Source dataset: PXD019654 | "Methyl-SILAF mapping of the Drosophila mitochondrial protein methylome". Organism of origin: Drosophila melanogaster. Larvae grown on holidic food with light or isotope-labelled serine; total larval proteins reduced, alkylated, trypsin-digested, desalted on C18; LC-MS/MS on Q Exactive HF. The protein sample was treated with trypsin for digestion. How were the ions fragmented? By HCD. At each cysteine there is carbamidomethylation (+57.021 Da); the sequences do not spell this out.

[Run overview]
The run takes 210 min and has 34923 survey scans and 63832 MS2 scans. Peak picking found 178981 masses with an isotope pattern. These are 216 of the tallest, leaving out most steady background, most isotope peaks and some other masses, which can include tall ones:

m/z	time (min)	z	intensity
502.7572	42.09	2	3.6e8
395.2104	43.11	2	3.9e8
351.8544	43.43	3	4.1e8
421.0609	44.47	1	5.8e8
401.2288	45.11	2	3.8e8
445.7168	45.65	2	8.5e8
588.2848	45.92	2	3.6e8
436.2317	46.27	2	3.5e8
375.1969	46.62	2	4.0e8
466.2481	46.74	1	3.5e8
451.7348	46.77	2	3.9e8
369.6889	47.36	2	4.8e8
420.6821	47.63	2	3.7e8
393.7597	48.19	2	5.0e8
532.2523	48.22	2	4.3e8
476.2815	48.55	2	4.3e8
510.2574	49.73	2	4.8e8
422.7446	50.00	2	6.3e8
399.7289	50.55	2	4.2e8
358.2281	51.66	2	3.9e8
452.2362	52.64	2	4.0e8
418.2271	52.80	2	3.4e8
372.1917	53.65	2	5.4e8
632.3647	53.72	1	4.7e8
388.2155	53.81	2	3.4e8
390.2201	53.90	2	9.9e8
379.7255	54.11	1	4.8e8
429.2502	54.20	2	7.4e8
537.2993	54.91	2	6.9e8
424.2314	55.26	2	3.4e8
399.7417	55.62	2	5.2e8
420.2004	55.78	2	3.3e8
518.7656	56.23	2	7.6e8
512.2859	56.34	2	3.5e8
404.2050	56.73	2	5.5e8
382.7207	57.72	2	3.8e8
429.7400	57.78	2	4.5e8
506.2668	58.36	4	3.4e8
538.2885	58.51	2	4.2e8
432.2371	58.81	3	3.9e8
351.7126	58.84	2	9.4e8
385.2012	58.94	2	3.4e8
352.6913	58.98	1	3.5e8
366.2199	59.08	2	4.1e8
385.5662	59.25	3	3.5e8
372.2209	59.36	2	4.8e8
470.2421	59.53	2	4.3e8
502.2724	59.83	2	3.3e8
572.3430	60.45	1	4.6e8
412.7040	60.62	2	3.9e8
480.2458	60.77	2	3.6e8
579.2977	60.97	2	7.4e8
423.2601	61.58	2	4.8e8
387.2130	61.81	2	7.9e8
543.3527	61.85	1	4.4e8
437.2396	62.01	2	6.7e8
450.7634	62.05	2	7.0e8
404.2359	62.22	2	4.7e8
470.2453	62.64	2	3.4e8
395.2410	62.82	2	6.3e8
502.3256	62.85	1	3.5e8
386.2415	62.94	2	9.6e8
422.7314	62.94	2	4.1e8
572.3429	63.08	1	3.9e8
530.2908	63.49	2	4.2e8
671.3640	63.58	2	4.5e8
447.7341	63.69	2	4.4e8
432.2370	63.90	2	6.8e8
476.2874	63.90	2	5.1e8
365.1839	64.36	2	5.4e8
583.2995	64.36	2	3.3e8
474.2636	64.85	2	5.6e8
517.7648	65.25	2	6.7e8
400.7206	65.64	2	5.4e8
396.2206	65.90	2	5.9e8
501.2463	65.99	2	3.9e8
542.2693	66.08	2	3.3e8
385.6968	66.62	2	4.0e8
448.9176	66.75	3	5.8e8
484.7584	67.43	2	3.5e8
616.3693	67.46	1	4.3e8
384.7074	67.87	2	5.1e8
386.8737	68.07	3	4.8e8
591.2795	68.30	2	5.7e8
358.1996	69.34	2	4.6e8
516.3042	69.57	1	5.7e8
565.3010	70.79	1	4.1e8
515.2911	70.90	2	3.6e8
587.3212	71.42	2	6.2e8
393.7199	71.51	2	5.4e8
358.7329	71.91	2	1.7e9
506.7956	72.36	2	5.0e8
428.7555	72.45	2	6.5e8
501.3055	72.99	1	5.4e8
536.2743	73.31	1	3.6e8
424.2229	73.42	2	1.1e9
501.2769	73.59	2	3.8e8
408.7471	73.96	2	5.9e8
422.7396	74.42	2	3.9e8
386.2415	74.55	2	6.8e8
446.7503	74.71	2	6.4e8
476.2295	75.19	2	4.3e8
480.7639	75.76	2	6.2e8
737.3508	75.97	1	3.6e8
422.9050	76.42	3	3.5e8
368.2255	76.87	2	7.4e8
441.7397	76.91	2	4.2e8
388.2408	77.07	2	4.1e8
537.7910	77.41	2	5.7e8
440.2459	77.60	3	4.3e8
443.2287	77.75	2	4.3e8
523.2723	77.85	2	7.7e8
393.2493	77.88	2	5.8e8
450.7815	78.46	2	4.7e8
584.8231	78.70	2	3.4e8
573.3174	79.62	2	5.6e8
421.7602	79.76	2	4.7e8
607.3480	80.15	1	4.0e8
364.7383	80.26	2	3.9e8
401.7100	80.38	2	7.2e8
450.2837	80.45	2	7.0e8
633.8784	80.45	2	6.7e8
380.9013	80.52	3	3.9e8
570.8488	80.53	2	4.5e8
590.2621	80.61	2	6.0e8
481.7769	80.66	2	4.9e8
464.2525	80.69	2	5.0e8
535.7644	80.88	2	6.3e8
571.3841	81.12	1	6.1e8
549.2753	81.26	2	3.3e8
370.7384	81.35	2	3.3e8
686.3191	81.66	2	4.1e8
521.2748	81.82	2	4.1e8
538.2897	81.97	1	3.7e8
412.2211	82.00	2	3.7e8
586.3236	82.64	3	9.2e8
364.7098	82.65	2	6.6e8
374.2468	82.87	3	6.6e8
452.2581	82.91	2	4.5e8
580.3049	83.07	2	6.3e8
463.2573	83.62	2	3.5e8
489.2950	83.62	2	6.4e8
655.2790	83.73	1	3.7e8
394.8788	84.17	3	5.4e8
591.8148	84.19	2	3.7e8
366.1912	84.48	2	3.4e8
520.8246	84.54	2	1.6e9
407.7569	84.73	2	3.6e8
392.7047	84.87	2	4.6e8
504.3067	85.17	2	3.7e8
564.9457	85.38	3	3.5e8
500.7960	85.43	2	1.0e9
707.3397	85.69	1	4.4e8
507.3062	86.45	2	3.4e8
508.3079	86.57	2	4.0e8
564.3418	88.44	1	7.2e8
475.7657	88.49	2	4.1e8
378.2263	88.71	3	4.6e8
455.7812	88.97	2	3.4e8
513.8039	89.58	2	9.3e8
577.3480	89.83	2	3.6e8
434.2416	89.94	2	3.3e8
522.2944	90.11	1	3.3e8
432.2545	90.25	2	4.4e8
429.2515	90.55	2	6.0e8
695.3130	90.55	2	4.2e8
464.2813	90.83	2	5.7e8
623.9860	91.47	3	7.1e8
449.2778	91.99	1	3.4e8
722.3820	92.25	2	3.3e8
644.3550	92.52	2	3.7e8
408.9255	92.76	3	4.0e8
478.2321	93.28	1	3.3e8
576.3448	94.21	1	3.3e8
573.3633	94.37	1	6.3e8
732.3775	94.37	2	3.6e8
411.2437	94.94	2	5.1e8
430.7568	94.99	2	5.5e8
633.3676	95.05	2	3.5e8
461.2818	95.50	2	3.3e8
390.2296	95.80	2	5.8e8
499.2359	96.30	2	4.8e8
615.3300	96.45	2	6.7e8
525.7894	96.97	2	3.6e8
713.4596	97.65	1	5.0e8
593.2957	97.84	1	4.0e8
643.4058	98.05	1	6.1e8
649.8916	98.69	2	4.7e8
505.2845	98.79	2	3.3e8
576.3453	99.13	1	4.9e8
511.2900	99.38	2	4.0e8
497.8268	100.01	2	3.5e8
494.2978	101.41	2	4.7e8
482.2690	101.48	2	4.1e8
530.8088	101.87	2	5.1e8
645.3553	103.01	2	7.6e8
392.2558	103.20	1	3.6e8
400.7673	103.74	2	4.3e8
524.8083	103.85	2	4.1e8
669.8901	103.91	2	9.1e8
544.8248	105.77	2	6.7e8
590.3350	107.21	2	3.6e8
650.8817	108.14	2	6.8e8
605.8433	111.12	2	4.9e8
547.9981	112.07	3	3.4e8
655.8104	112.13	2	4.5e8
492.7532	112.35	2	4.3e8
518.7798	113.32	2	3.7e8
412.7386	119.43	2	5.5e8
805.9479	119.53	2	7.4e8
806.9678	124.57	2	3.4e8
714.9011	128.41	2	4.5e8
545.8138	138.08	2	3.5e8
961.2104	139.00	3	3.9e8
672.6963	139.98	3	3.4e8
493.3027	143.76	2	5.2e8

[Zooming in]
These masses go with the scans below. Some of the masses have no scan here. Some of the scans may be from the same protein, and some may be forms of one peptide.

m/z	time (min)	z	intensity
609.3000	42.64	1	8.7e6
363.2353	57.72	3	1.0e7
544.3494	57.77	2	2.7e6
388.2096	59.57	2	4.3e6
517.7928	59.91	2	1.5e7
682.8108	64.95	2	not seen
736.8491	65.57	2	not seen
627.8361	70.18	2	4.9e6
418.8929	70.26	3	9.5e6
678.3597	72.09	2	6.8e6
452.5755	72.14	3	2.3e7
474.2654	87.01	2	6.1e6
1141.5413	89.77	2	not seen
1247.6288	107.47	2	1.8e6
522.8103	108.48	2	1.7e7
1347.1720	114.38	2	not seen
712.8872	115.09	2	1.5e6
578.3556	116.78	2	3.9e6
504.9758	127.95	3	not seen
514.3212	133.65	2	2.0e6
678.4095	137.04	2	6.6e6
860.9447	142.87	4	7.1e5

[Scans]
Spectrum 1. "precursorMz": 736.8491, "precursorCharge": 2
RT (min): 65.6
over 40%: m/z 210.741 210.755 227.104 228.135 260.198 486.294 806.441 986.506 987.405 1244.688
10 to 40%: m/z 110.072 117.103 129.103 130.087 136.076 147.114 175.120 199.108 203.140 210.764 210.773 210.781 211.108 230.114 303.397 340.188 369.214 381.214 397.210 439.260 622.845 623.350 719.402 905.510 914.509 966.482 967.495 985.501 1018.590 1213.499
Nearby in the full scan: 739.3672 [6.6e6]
Peptide matches: {"(ac)-SEEVDRNDPELK": "medium, 70%", "another sequence or form": "very low, 30%"}
Protein: Myosin heavy chain, non-muscle (zip, Q99323), if the peptide is right
Assigned peaks:
| m/z | ion |
|---|---|
| 987.405 | b8 |
| 486.294 | y4 |
| 260.198 | y2 |
| 129.103 | y1-H2O |
| 340.188 | internal PEL |
| 1213.499 | b10 |
| 147.114 | y1 |
| 130.087 | y1-NH3 |

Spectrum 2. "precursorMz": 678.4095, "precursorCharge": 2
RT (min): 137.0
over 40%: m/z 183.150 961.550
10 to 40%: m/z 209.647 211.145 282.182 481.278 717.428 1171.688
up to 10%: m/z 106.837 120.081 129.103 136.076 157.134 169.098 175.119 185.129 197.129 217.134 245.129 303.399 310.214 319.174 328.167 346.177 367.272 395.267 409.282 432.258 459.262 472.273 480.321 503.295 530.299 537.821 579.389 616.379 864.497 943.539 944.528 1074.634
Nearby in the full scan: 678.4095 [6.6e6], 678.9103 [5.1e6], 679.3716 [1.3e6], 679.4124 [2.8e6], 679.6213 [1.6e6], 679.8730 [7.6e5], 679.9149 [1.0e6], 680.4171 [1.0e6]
Peptide matches: {"LAPLPFTLALSGR": "high, 99%"}
Protein: Mitochondrial import receptor subunit TOM40 homolog 1 (Tom40, Q9U4L6)
Assigned peaks:
| m/z | ion |
|---|---|
| 961.550 | y9 |
| 183.150 | internal PL-CO |
| 211.145 | internal PL |
| 717.428 | y7 |
| 481.278 | y9²⁺ |
| 282.182 | b3 |
| 1171.688 | y11 |
| 503.295 | y5 |
| 864.497 | y8 |
| 217.134 | internal PF-CO |
| 616.379 | y6 |
| 245.129 | internal PF |
| 157.134 | a2 |
| 185.129 | b2 |
| 1074.634 | y10 |
| 120.081 | immonium F |
| 346.177 | internal PFT |
| 472.273 | y9-H2O²⁺ |
| 432.258 | y4 |
| 169.098 | internal AP |
| 367.272 | a4 |
| 319.174 | y3 |
| 395.267 | b4 |
| 530.299 | internal PFTLA |
| 944.528 | y9-NH3 |
| 537.821 | y10²⁺ |
| 943.539 | y9-H2O |
| 328.167 | internal PFT-H2O |
| 459.262 | internal LPFT |
| 175.119 | y1 |

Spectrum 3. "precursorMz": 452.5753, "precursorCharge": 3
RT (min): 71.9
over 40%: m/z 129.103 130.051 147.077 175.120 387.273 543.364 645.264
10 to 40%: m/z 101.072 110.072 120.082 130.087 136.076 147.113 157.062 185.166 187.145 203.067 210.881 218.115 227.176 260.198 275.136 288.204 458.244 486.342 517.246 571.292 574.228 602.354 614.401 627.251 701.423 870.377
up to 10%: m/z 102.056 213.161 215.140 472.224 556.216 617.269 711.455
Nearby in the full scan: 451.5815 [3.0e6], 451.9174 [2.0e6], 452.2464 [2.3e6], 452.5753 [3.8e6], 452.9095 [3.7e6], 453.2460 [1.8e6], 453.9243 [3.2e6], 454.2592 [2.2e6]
Peptide matches: {"TGYHDAPAGVVLR": "high, 99%"}
Protein: Cytochrome c1, heme protein, mitochondrial (Cyt-c1, Q9VRL0)
Assigned peaks:
| m/z | ion |
|---|---|
| 543.364 | y5 |
| 387.273 | y3 |
| 645.264 | b6 |
| 175.120 | y1 |
| 185.166 | internal VL-CO |
| 614.401 | y6 |
| 110.072 | immonium H |
| 288.204 | y2 |
| 136.076 | immonium Y |
| 870.377 | b9 |
| 574.228 | b5 |
| 486.342 | y4 |
| 627.251 | b6-H2O |
| 213.161 | internal VL |
| 556.216 | b5-H2O |
| 617.269 | a6 |
| 711.455 | y7 |

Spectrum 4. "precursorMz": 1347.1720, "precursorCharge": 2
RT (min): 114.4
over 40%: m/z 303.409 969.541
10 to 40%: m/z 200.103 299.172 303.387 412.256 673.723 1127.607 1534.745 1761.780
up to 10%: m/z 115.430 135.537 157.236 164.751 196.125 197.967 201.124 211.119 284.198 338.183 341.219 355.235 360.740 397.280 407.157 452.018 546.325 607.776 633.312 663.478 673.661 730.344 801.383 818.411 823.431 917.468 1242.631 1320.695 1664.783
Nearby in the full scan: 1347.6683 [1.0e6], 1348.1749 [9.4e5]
Peptide matches: {"AQVLYNEVIEYEDGTPPTQSQLAK": "fairly high, 90%"}
Protein: Cytochrome c1, heme protein, mitochondrial (Cyt-c1, Q9VRL0)
Assigned peaks:
| m/z | ion |
|---|---|
| 969.541 | y9 |
| 299.172 | b3 |
| 1127.607 | y11 |
| 200.103 | b2 |
| 1534.745 | y14 |
| 412.256 | b4 |
| 546.325 | y5 |
| 818.411 | b7 |
| 917.468 | b8 |
| 201.124 | y2-NH3 |
| 407.157 | internal YNE |
| 1242.631 | y12 |
| 341.219 | internal QVL |
| 801.383 | b7-NH3 |

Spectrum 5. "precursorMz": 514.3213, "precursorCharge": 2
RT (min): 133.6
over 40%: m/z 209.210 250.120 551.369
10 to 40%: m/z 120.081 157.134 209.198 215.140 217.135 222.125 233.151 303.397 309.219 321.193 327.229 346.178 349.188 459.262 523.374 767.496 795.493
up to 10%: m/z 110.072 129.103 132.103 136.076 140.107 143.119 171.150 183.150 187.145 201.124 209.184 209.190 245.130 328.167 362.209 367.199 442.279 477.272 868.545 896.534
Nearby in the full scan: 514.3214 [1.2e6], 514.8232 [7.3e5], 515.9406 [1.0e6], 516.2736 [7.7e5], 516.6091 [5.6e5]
Peptide matches: {"RLAPLPFTL": "low, 55%", "another sequence or form": "low, 45%"}
Protein: Mitochondrial import receptor subunit TOM40 homolog 1 (Tom40, Q9U4L6), if the peptide is right
Assigned peaks:
| m/z | ion |
|---|---|
| 551.369 | b5 |
| 233.151 | y2 |
| 523.374 | a5 |
| 767.496 | a7 |
| 795.493 | b7 |
| 120.081 | immonium F |
| 459.262 | y4-H2O |
| 346.178 | internal PFT |
| 215.140 | y2-H2O |
| 132.103 | y1 |
| 868.545 | a8 |
| 362.209 | y3-H2O |
| 328.167 | internal PFT-H2O |
| 896.534 | b8 |
| 477.272 | y4 |

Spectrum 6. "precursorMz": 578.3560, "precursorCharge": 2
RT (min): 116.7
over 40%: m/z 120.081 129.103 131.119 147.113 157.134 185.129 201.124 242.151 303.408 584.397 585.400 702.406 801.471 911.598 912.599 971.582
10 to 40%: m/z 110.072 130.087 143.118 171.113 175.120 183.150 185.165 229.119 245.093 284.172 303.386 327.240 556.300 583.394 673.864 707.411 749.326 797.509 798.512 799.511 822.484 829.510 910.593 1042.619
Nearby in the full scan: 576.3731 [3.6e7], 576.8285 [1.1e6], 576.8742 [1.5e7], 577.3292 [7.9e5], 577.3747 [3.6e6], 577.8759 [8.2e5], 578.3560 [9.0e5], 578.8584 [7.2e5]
Peptide matches: {"LAGLVVDELVK": "high, 99%"}
Protein: Uncharacterized protein, isoform A (Dmel\CG9147, Q9VMI0)
Assigned peaks:
| m/z | ion |
|---|---|
| 242.151 | b3 |
| 157.134 | a2 |
| 129.103 | y1-H2O |
| 971.582 | y9 |
| 147.113 | y1 |
| 185.129 | b2 |
| 801.471 | y7 |
| 702.406 | y6 |
| 130.087 | y1-NH3 |
| 1042.619 | y10 |

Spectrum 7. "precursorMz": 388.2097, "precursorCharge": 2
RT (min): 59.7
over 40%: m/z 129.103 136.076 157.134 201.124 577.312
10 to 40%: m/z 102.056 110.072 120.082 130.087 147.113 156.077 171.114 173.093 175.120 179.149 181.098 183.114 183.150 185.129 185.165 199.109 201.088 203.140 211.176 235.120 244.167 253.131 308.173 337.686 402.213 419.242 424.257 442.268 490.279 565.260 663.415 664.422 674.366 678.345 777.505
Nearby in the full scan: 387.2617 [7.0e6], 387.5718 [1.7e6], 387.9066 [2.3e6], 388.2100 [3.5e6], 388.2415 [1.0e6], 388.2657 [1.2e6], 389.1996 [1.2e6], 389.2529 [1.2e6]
Peptide matches: {"TPSAPFR": "high, 99%"}
Protein: Uncharacterized protein, isoform A (Dmel\CG9147, Q9VMI0)
Assigned peaks:
| m/z | ion |
|---|---|
| 577.312 | y5 |
| 419.242 | y3 |
| 175.120 | y1 |
| 120.082 | immonium F |
| 171.114 | a2 |
| 337.686 | y6²⁺ |
| 490.279 | y4 |
| 674.366 | y6 |
| 199.109 | b2 |
| 181.098 | b2-H2O |
| 402.213 | y3-NH3 |

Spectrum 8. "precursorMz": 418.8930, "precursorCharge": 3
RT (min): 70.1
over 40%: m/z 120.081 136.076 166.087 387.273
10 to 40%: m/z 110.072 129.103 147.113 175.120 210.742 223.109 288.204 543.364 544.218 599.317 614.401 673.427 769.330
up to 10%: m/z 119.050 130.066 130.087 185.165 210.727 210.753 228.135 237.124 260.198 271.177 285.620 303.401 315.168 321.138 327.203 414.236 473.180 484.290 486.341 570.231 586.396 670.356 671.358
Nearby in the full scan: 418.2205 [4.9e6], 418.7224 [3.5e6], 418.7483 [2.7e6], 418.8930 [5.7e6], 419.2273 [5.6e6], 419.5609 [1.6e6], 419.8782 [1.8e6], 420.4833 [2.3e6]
Against scan 3, the neutral mass is about 101.05 Da lighter. The peaks in common include that scan's y1, y2, y3, y4, y5 and y6. Shifted by that mass: that scan's b5 to 473.180 (b4 here), b6 to 544.218 (b5 here), b9 to 769.330 (b8 here).
Peptide matches: {"GYHDAPAGVVLR": "high, 99%"}
Protein: Cytochrome c1, heme protein, mitochondrial (Cyt-c1, Q9VRL0)
Assigned peaks:
| m/z | ion |
|---|---|
| 136.076 | immonium Y |
| 387.273 | y3 |
| 543.364 | y5 |
| 175.120 | y1 |
| 544.218 | b5 |
| 288.204 | y2 |
| 614.401 | y6 |
| 769.330 | b8 |
| 110.072 | immonium H |
| 473.180 | b4 |
| 228.135 | internal AGV |
| 271.177 | y2-NH3 |
| 486.341 | y4 |
| 321.138 | b6²⁺ |
| 327.203 | internal AGVV |

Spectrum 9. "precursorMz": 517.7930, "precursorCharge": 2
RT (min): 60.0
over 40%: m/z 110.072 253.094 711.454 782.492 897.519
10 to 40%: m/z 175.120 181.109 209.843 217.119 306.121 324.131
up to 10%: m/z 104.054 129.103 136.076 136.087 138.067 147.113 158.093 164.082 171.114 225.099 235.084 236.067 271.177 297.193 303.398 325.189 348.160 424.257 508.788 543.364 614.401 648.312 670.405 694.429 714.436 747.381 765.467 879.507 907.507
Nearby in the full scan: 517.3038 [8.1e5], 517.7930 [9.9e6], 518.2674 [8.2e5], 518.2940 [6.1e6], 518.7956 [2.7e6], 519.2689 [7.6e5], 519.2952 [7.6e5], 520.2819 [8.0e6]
Against scan 8, the neutral mass is about 220.09 Da lighter. Shared peaks include that scan's y1, y5 and y6. Shifted by that mass: that scan's b4 to 253.094 (b2 here), b5 to 324.131 (b3 here).
Peptide matches: {"HDAPAGVVLR": "high, 99%"}
Protein: Cytochrome c1, heme protein, mitochondrial (Cyt-c1, Q9VRL0)
Assigned peaks:
| m/z | ion |
|---|---|
| 110.072 | immonium H |
| 782.492 | y8 |
| 711.454 | y7 |
| 253.094 | b2 |
| 897.519 | y9 |
| 306.121 | b3-H2O |
| 175.120 | y1 |
| 324.131 | b3 |
| 614.401 | y6 |
| 235.084 | b2-H2O |
| 543.364 | y5 |
| 325.189 | internal PAGV |
| 694.429 | y7-NH3 |
| 225.099 | a2 |
| 765.467 | y8-NH3 |
| 271.177 | y2-NH3 |
| 508.788 | p-H2O²⁺ |
| 648.312 | b7 |
| 424.257 | internal PAGVV |
| 747.381 | b8 |
| 158.093 | y1-NH3 |
| 879.507 | y9-H2O |

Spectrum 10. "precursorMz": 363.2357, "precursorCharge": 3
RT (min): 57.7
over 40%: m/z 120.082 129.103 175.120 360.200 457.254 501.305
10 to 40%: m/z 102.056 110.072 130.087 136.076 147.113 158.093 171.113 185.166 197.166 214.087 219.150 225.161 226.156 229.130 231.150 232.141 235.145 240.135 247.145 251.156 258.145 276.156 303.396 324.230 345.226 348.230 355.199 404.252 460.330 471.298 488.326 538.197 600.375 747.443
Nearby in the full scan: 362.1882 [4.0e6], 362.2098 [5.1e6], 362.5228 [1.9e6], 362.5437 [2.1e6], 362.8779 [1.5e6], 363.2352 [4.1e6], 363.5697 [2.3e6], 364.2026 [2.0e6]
Peptide matches: {"KIVFVPKEK": "high, 99%"}
Protein: Cytochrome c1, heme protein, mitochondrial (Cyt-c1, Q9VRL0)
Assigned peaks:
| m/z | ion |
|---|---|
| 501.305 | y4 |
| 129.103 | y1-H2O |
| 120.082 | immonium F |
| 488.326 | b4 |
| 147.113 | y1 |
| 276.156 | y2 |
| 130.087 | y1-NH3 |
| 355.199 | internal PKE |
| 324.230 | b3-NH3 |
| 258.145 | y2-H2O |
| 471.298 | b8²⁺ |
| 251.156 | y4²⁺ |
| 747.443 | y6 |
| 404.252 | y3 |
| 460.330 | a4 |
| 225.161 | b2-NH3 |
| 102.056 | immonium E |
| 600.375 | y5 |

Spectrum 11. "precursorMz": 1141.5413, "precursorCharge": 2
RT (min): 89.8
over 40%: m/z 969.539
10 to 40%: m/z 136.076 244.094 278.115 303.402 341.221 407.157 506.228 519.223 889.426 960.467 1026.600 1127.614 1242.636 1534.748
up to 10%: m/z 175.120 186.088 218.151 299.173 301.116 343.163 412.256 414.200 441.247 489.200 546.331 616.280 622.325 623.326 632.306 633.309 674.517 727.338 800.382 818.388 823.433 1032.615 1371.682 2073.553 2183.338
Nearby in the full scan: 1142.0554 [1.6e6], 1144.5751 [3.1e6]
Against scan 4, the neutral mass is about 411.26 Da lighter. The peaks in common include scan 4's y5, y9, y11, y12 and y14. Shifted by that mass: that scan's b7 to 407.157 (b3 here).
Peptide matches: {"YNEVIEYEDGTPPTQSQLAK": "fairly high, 90%"}
Protein: Cytochrome c1, heme protein, mitochondrial (Cyt-c1, Q9VRL0)
Assigned peaks:
| m/z | ion |
|---|---|
| 969.539 | y9 |
| 407.157 | b3 |
| 278.115 | b2 |
| 136.076 | immonium Y |
| 506.228 | b4 |
| 1127.614 | y11 |
| 1534.748 | y14 |
| 1242.636 | y12 |
| 244.094 | internal NE |
| 489.200 | b4-NH3 |
| 343.163 | internal NEV |
| 1371.682 | y13 |
| 546.331 | y5 |
| 218.151 | y2 |
| 414.200 | internal PTQS |

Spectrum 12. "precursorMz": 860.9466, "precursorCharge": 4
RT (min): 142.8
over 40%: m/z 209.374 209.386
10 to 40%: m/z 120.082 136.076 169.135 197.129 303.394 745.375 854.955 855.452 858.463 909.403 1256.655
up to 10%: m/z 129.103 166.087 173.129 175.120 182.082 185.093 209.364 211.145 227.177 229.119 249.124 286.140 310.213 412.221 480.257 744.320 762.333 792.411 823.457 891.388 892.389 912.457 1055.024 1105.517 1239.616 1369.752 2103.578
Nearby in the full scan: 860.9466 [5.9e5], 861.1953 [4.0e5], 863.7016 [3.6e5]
Peptide matches: {"EFSPTEAFPVLLGDIDPAGNLNANVIHQFSAR with an M+1 precursor": "fairly high, 90%"}
Protein: Mitochondrial import receptor subunit TOM40 homolog 1 (Tom40, Q9U4L6)
Assigned peaks:
| m/z | ion |
|---|---|
| 120.082 | immonium F |
| 855.452 | y16²⁺+i |
| 745.375 | y6 |
| 1256.655 | y11 |
| 854.955 | y16²⁺ |
| 909.403 | b8 |
| 858.463 | y7 |
| 310.213 | internal PVL |
| 286.140 | internal SPT |
| 762.333 | b7 |
| 912.457 | y17²⁺ |
| 1105.517 | b10 |
| 892.389 | b8-H2O+i |
| 175.120 | y1 |
| 744.320 | b7-H2O |
| 891.388 | b8-H2O |
| 480.257 | y4 |
| 1055.024 | y20²⁺ |
| 1369.752 | y12 |
| 249.124 | a2 |
| 1239.616 | y11-NH3 |

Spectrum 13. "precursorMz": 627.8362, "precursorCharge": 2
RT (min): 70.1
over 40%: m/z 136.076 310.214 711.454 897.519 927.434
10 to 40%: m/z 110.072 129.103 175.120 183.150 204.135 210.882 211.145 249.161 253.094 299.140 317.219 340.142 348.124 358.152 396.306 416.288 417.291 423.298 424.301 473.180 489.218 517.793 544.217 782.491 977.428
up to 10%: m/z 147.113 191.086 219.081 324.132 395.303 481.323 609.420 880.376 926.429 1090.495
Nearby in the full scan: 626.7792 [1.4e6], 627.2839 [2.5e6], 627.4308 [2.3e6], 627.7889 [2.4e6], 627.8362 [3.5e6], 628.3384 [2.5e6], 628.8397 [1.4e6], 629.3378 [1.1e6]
The same neutral mass as scan 8, in a different charge state and at about the same time. Shared peaks include scan 8's b4, b5 and y1.
Peptide matches: {"GYHDAPAGVVLR": "fairly high, 90%"}
Protein: Cytochrome c1, heme protein, mitochondrial (Cyt-c1, Q9VRL0)
Assigned peaks:
| m/z | ion |
|---|---|
| 136.076 | immonium Y |
| 711.454 | y7 |
| 897.519 | y9 |
| 110.072 | immonium H |
| 782.491 | y8 |
| 253.094 | internal HD |
| 175.120 | y1 |
| 340.142 | b3-H2O |
| 517.793 | y10²⁺ |
| 473.180 | b4 |
| 544.217 | b5 |
| 358.152 | b3 |
| 324.132 | internal HDA |

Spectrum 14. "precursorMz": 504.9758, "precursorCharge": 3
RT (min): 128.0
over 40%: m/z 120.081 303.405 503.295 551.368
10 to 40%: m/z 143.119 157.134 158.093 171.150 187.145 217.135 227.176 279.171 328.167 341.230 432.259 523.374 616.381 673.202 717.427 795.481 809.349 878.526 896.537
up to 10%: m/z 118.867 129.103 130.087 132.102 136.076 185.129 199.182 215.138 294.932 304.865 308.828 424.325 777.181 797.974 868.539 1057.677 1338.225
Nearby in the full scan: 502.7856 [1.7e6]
Peptide matches: {"RLAPLPFTLALSGR with an M+1 precursor": "fairly high, 90%"}
Protein: Mitochondrial import receptor subunit TOM40 homolog 1 (Tom40, Q9U4L6)
Assigned peaks:
| m/z | ion |
|---|---|
| 551.368 | b5 |
| 503.295 | y5 |
| 120.081 | immonium F |
| 523.374 | a5 |
| 432.259 | y4 |
| 717.427 | y7 |
| 616.381 | y6 |
| 878.526 | b8-H2O |
| 896.537 | b8 |
| 341.230 | b3 |
| 157.134 | internal LA-CO |
| 187.145 | internal TL-CO |
| 158.093 | y1-NH3 |
| 215.138 | internal TL |
| 185.129 | internal LA |
| 868.539 | a8 |

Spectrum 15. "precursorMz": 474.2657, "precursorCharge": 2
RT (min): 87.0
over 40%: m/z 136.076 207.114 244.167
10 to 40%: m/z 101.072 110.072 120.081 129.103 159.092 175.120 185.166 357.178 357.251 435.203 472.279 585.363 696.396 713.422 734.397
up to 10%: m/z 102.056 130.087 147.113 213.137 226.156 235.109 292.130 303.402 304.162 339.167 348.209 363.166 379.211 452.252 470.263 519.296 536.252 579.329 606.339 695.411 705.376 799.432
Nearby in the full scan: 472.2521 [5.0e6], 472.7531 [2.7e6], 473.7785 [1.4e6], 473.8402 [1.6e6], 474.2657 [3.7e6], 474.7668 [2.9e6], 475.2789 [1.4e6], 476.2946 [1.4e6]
Peptide matches: {"AYQIDLPK": "high, 99%"}
Protein: Mitochondrial import receptor subunit TOM40 homolog 1 (Tom40, Q9U4L6) (or a close relative)
Assigned peaks:
| m/z | ion |
|---|---|
| 136.076 | immonium Y |
| 207.114 | a2 |
| 244.167 | y2 |
| 713.422 | y6 |
| 585.363 | y5 |
| 129.103 | y1-H2O |
| 696.396 | y6-NH3 |
| 101.072 | immonium Q |
| 357.178 | internal QID |
| 357.251 | y3 |
| 472.279 | y4 |
| 147.113 | y1 |
| 235.109 | b2 |
| 695.411 | y6-H2O |
| 226.156 | y2-H2O |
| 470.263 | internal QIDL |
| 292.130 | internal YQ |
| 348.209 | y6-H2O²⁺ |
| 130.087 | y1-NH3 |
| 363.166 | b3 |

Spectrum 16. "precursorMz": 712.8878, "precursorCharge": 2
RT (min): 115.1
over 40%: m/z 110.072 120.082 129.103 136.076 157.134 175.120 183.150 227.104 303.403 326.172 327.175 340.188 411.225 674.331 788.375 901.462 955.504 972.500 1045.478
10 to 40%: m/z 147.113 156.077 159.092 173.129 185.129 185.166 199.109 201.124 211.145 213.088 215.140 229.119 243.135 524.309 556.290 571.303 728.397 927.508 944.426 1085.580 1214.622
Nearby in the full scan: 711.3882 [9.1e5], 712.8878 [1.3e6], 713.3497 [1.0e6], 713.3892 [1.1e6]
Peptide matches: {"IPELAINPLCER": "high, 99%"}
Protein: LD19356p (elm, Q7K107)
Assigned peaks:
| m/z | ion |
|---|---|
| 788.375 | y6 |
| 901.462 | y7 |
| 972.500 | y8 |
| 340.188 | b3 |
| 674.331 | y5 |
| 175.120 | y1 |
| 411.225 | internal PELA |
| 183.150 | a2 |
| 1214.622 | y10 |
| 1085.580 | y9 |
| 211.145 | b2 |
| 524.309 | b5 |

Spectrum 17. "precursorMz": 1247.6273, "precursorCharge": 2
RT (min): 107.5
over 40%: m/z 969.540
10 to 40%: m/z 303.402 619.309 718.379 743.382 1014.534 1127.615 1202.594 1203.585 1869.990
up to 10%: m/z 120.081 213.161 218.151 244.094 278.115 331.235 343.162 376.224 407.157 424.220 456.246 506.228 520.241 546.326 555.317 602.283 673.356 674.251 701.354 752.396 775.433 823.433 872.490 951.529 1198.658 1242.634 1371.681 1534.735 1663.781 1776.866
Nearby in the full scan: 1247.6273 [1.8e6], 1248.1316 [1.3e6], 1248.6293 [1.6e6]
Against scan 4, the neutral mass is about 199.09 Da lighter. The peaks in common include scan 4's y5, y9, y11, y12 and y14. Moved by the same mass: that scan's b4 to 213.161 (b2 here), b7 to 619.309 (b5 here), b8 to 718.379 (b6 here).
Peptide matches: {"VLYNEVIEYEDGTPPTQSQLAK": "high, 99%"}
Protein: Cytochrome c1, heme protein, mitochondrial (Cyt-c1, Q9VRL0)
Assigned peaks:
| m/z | ion |
|---|---|
| 969.540 | y9 |
| 619.309 | b5 |
| 1127.615 | y11 |
| 718.379 | b6 |
| 343.162 | internal NEV |
| 1534.735 | y14 |
| 546.326 | y5 |
| 1242.634 | y12 |
| 1371.681 | y13 |
| 602.283 | b5-NH3 |
| 701.354 | b6-NH3 |
| 1663.781 | y15 |
| 520.241 | internal LYNE |
| 407.157 | internal YNE |
| 1776.866 | y16 |
| 506.228 | internal YNEV |
| 951.529 | y9-H2O |
| 278.115 | internal YN |
| 218.151 | y2 |
| 244.094 | internal NE |
| 376.224 | b3 |
| 872.490 | y8 |
| 456.246 | internal NEVI |
| 213.161 | b2 |
| 775.433 | y7 |
| 424.220 | internal PPTQ |
| 331.235 | y3 |

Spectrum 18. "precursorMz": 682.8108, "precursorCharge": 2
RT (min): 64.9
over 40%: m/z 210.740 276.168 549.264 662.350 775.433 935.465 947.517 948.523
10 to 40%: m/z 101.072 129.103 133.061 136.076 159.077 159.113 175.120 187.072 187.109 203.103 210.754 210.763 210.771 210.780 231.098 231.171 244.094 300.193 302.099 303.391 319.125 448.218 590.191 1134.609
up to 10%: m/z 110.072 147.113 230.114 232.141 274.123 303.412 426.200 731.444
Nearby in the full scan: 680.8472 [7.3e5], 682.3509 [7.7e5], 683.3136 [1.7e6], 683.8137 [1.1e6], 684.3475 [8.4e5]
Peptide matches: {"GEDQCIITGDTR": "high, 99%"}
Protein: Uncharacterized protein, isoform A (Dmel\CG9147, Q9VMI0)
Assigned peaks:
| m/z | ion |
|---|---|
| 276.168 | y2 |
| 662.350 | y6 |
| 549.264 | y5 |
| 935.465 | y8 |
| 775.433 | y7 |
| 448.218 | y4 |
| 187.072 | b2 |
| 244.094 | internal DQ |
| 175.120 | y1 |
| 159.077 | a2 |
| 302.099 | b3 |
| 101.072 | immonium Q |
| 590.191 | b5 |
| 274.123 | internal CI |

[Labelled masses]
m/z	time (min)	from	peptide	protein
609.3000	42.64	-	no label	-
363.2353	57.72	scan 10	KIVFVPKEK	Cyt-c1
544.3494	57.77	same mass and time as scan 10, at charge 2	KIVFVPKEK	Cyt-c1
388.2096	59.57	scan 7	TPSAPFR	Uncharacterized protein, isoform A (Q9VMI0)
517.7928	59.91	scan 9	HDAPAGVVLR	Cyt-c1
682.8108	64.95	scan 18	GEDQCIITGDTR	Uncharacterized protein, isoform A (Q9VMI0)
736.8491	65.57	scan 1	(ac)-SEEVDRNDPELK (uncertain)	zip, if the peptide is right
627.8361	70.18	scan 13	GYHDAPAGVVLR	Cyt-c1
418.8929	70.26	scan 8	GYHDAPAGVVLR	Cyt-c1
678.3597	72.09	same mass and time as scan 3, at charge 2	TGYHDAPAGVVLR	Cyt-c1
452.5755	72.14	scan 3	TGYHDAPAGVVLR	Cyt-c1
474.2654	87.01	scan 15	AYQIDLPK	Tom40 (or a close relative)
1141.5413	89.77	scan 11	YNEVIEYEDGTPPTQSQLAK	Cyt-c1
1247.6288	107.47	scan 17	VLYNEVIEYEDGTPPTQSQLAK	Cyt-c1
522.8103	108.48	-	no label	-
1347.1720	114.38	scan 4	AQVLYNEVIEYEDGTPPTQSQLAK	Cyt-c1
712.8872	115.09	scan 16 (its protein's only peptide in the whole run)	IPELAINPLCER	elm (rests on one peptide)
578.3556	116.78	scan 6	LAGLVVDELVK	Uncharacterized protein, isoform A (Q9VMI0)
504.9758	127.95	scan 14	RLAPLPFTLALSGR with an M+1 precursor	Tom40
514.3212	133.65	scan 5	RLAPLPFTL (uncertain)	Tom40, if the peptide is right
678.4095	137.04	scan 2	LAPLPFTLALSGR	Tom40
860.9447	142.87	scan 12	EFSPTEAFPVLLGDIDPAGNLNANVIHQFSAR with an M+1 precursor	Tom40

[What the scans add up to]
- Scans 2, 12, 14 and 15: 4 peptides of Mitochondrial import receptor subunit TOM40 homolog 1 (Tom40, Q9U4L6). These scans cover residues 120-151, 285-292 and 314-327 of its 344 residues. 1 of the peptides could also come from a close relative. Scan 5 may belong here too.
- Scans 3, 4, 8, 9, 10, 11, 13 and 17: 7 peptides of Cytochrome c1, heme protein, mitochondrial (Cyt-c1, Q9VRL0). These scans cover residues 197-209, 226-249 and 299-307 of its 307 residues.
- Scans 6, 7 and 18: 3 peptides of Uncharacterized protein, isoform A (Dmel\CG9147, Q9VMI0). These scans cover residues 39-45, 51-61 and 126-137 of its 391 residues.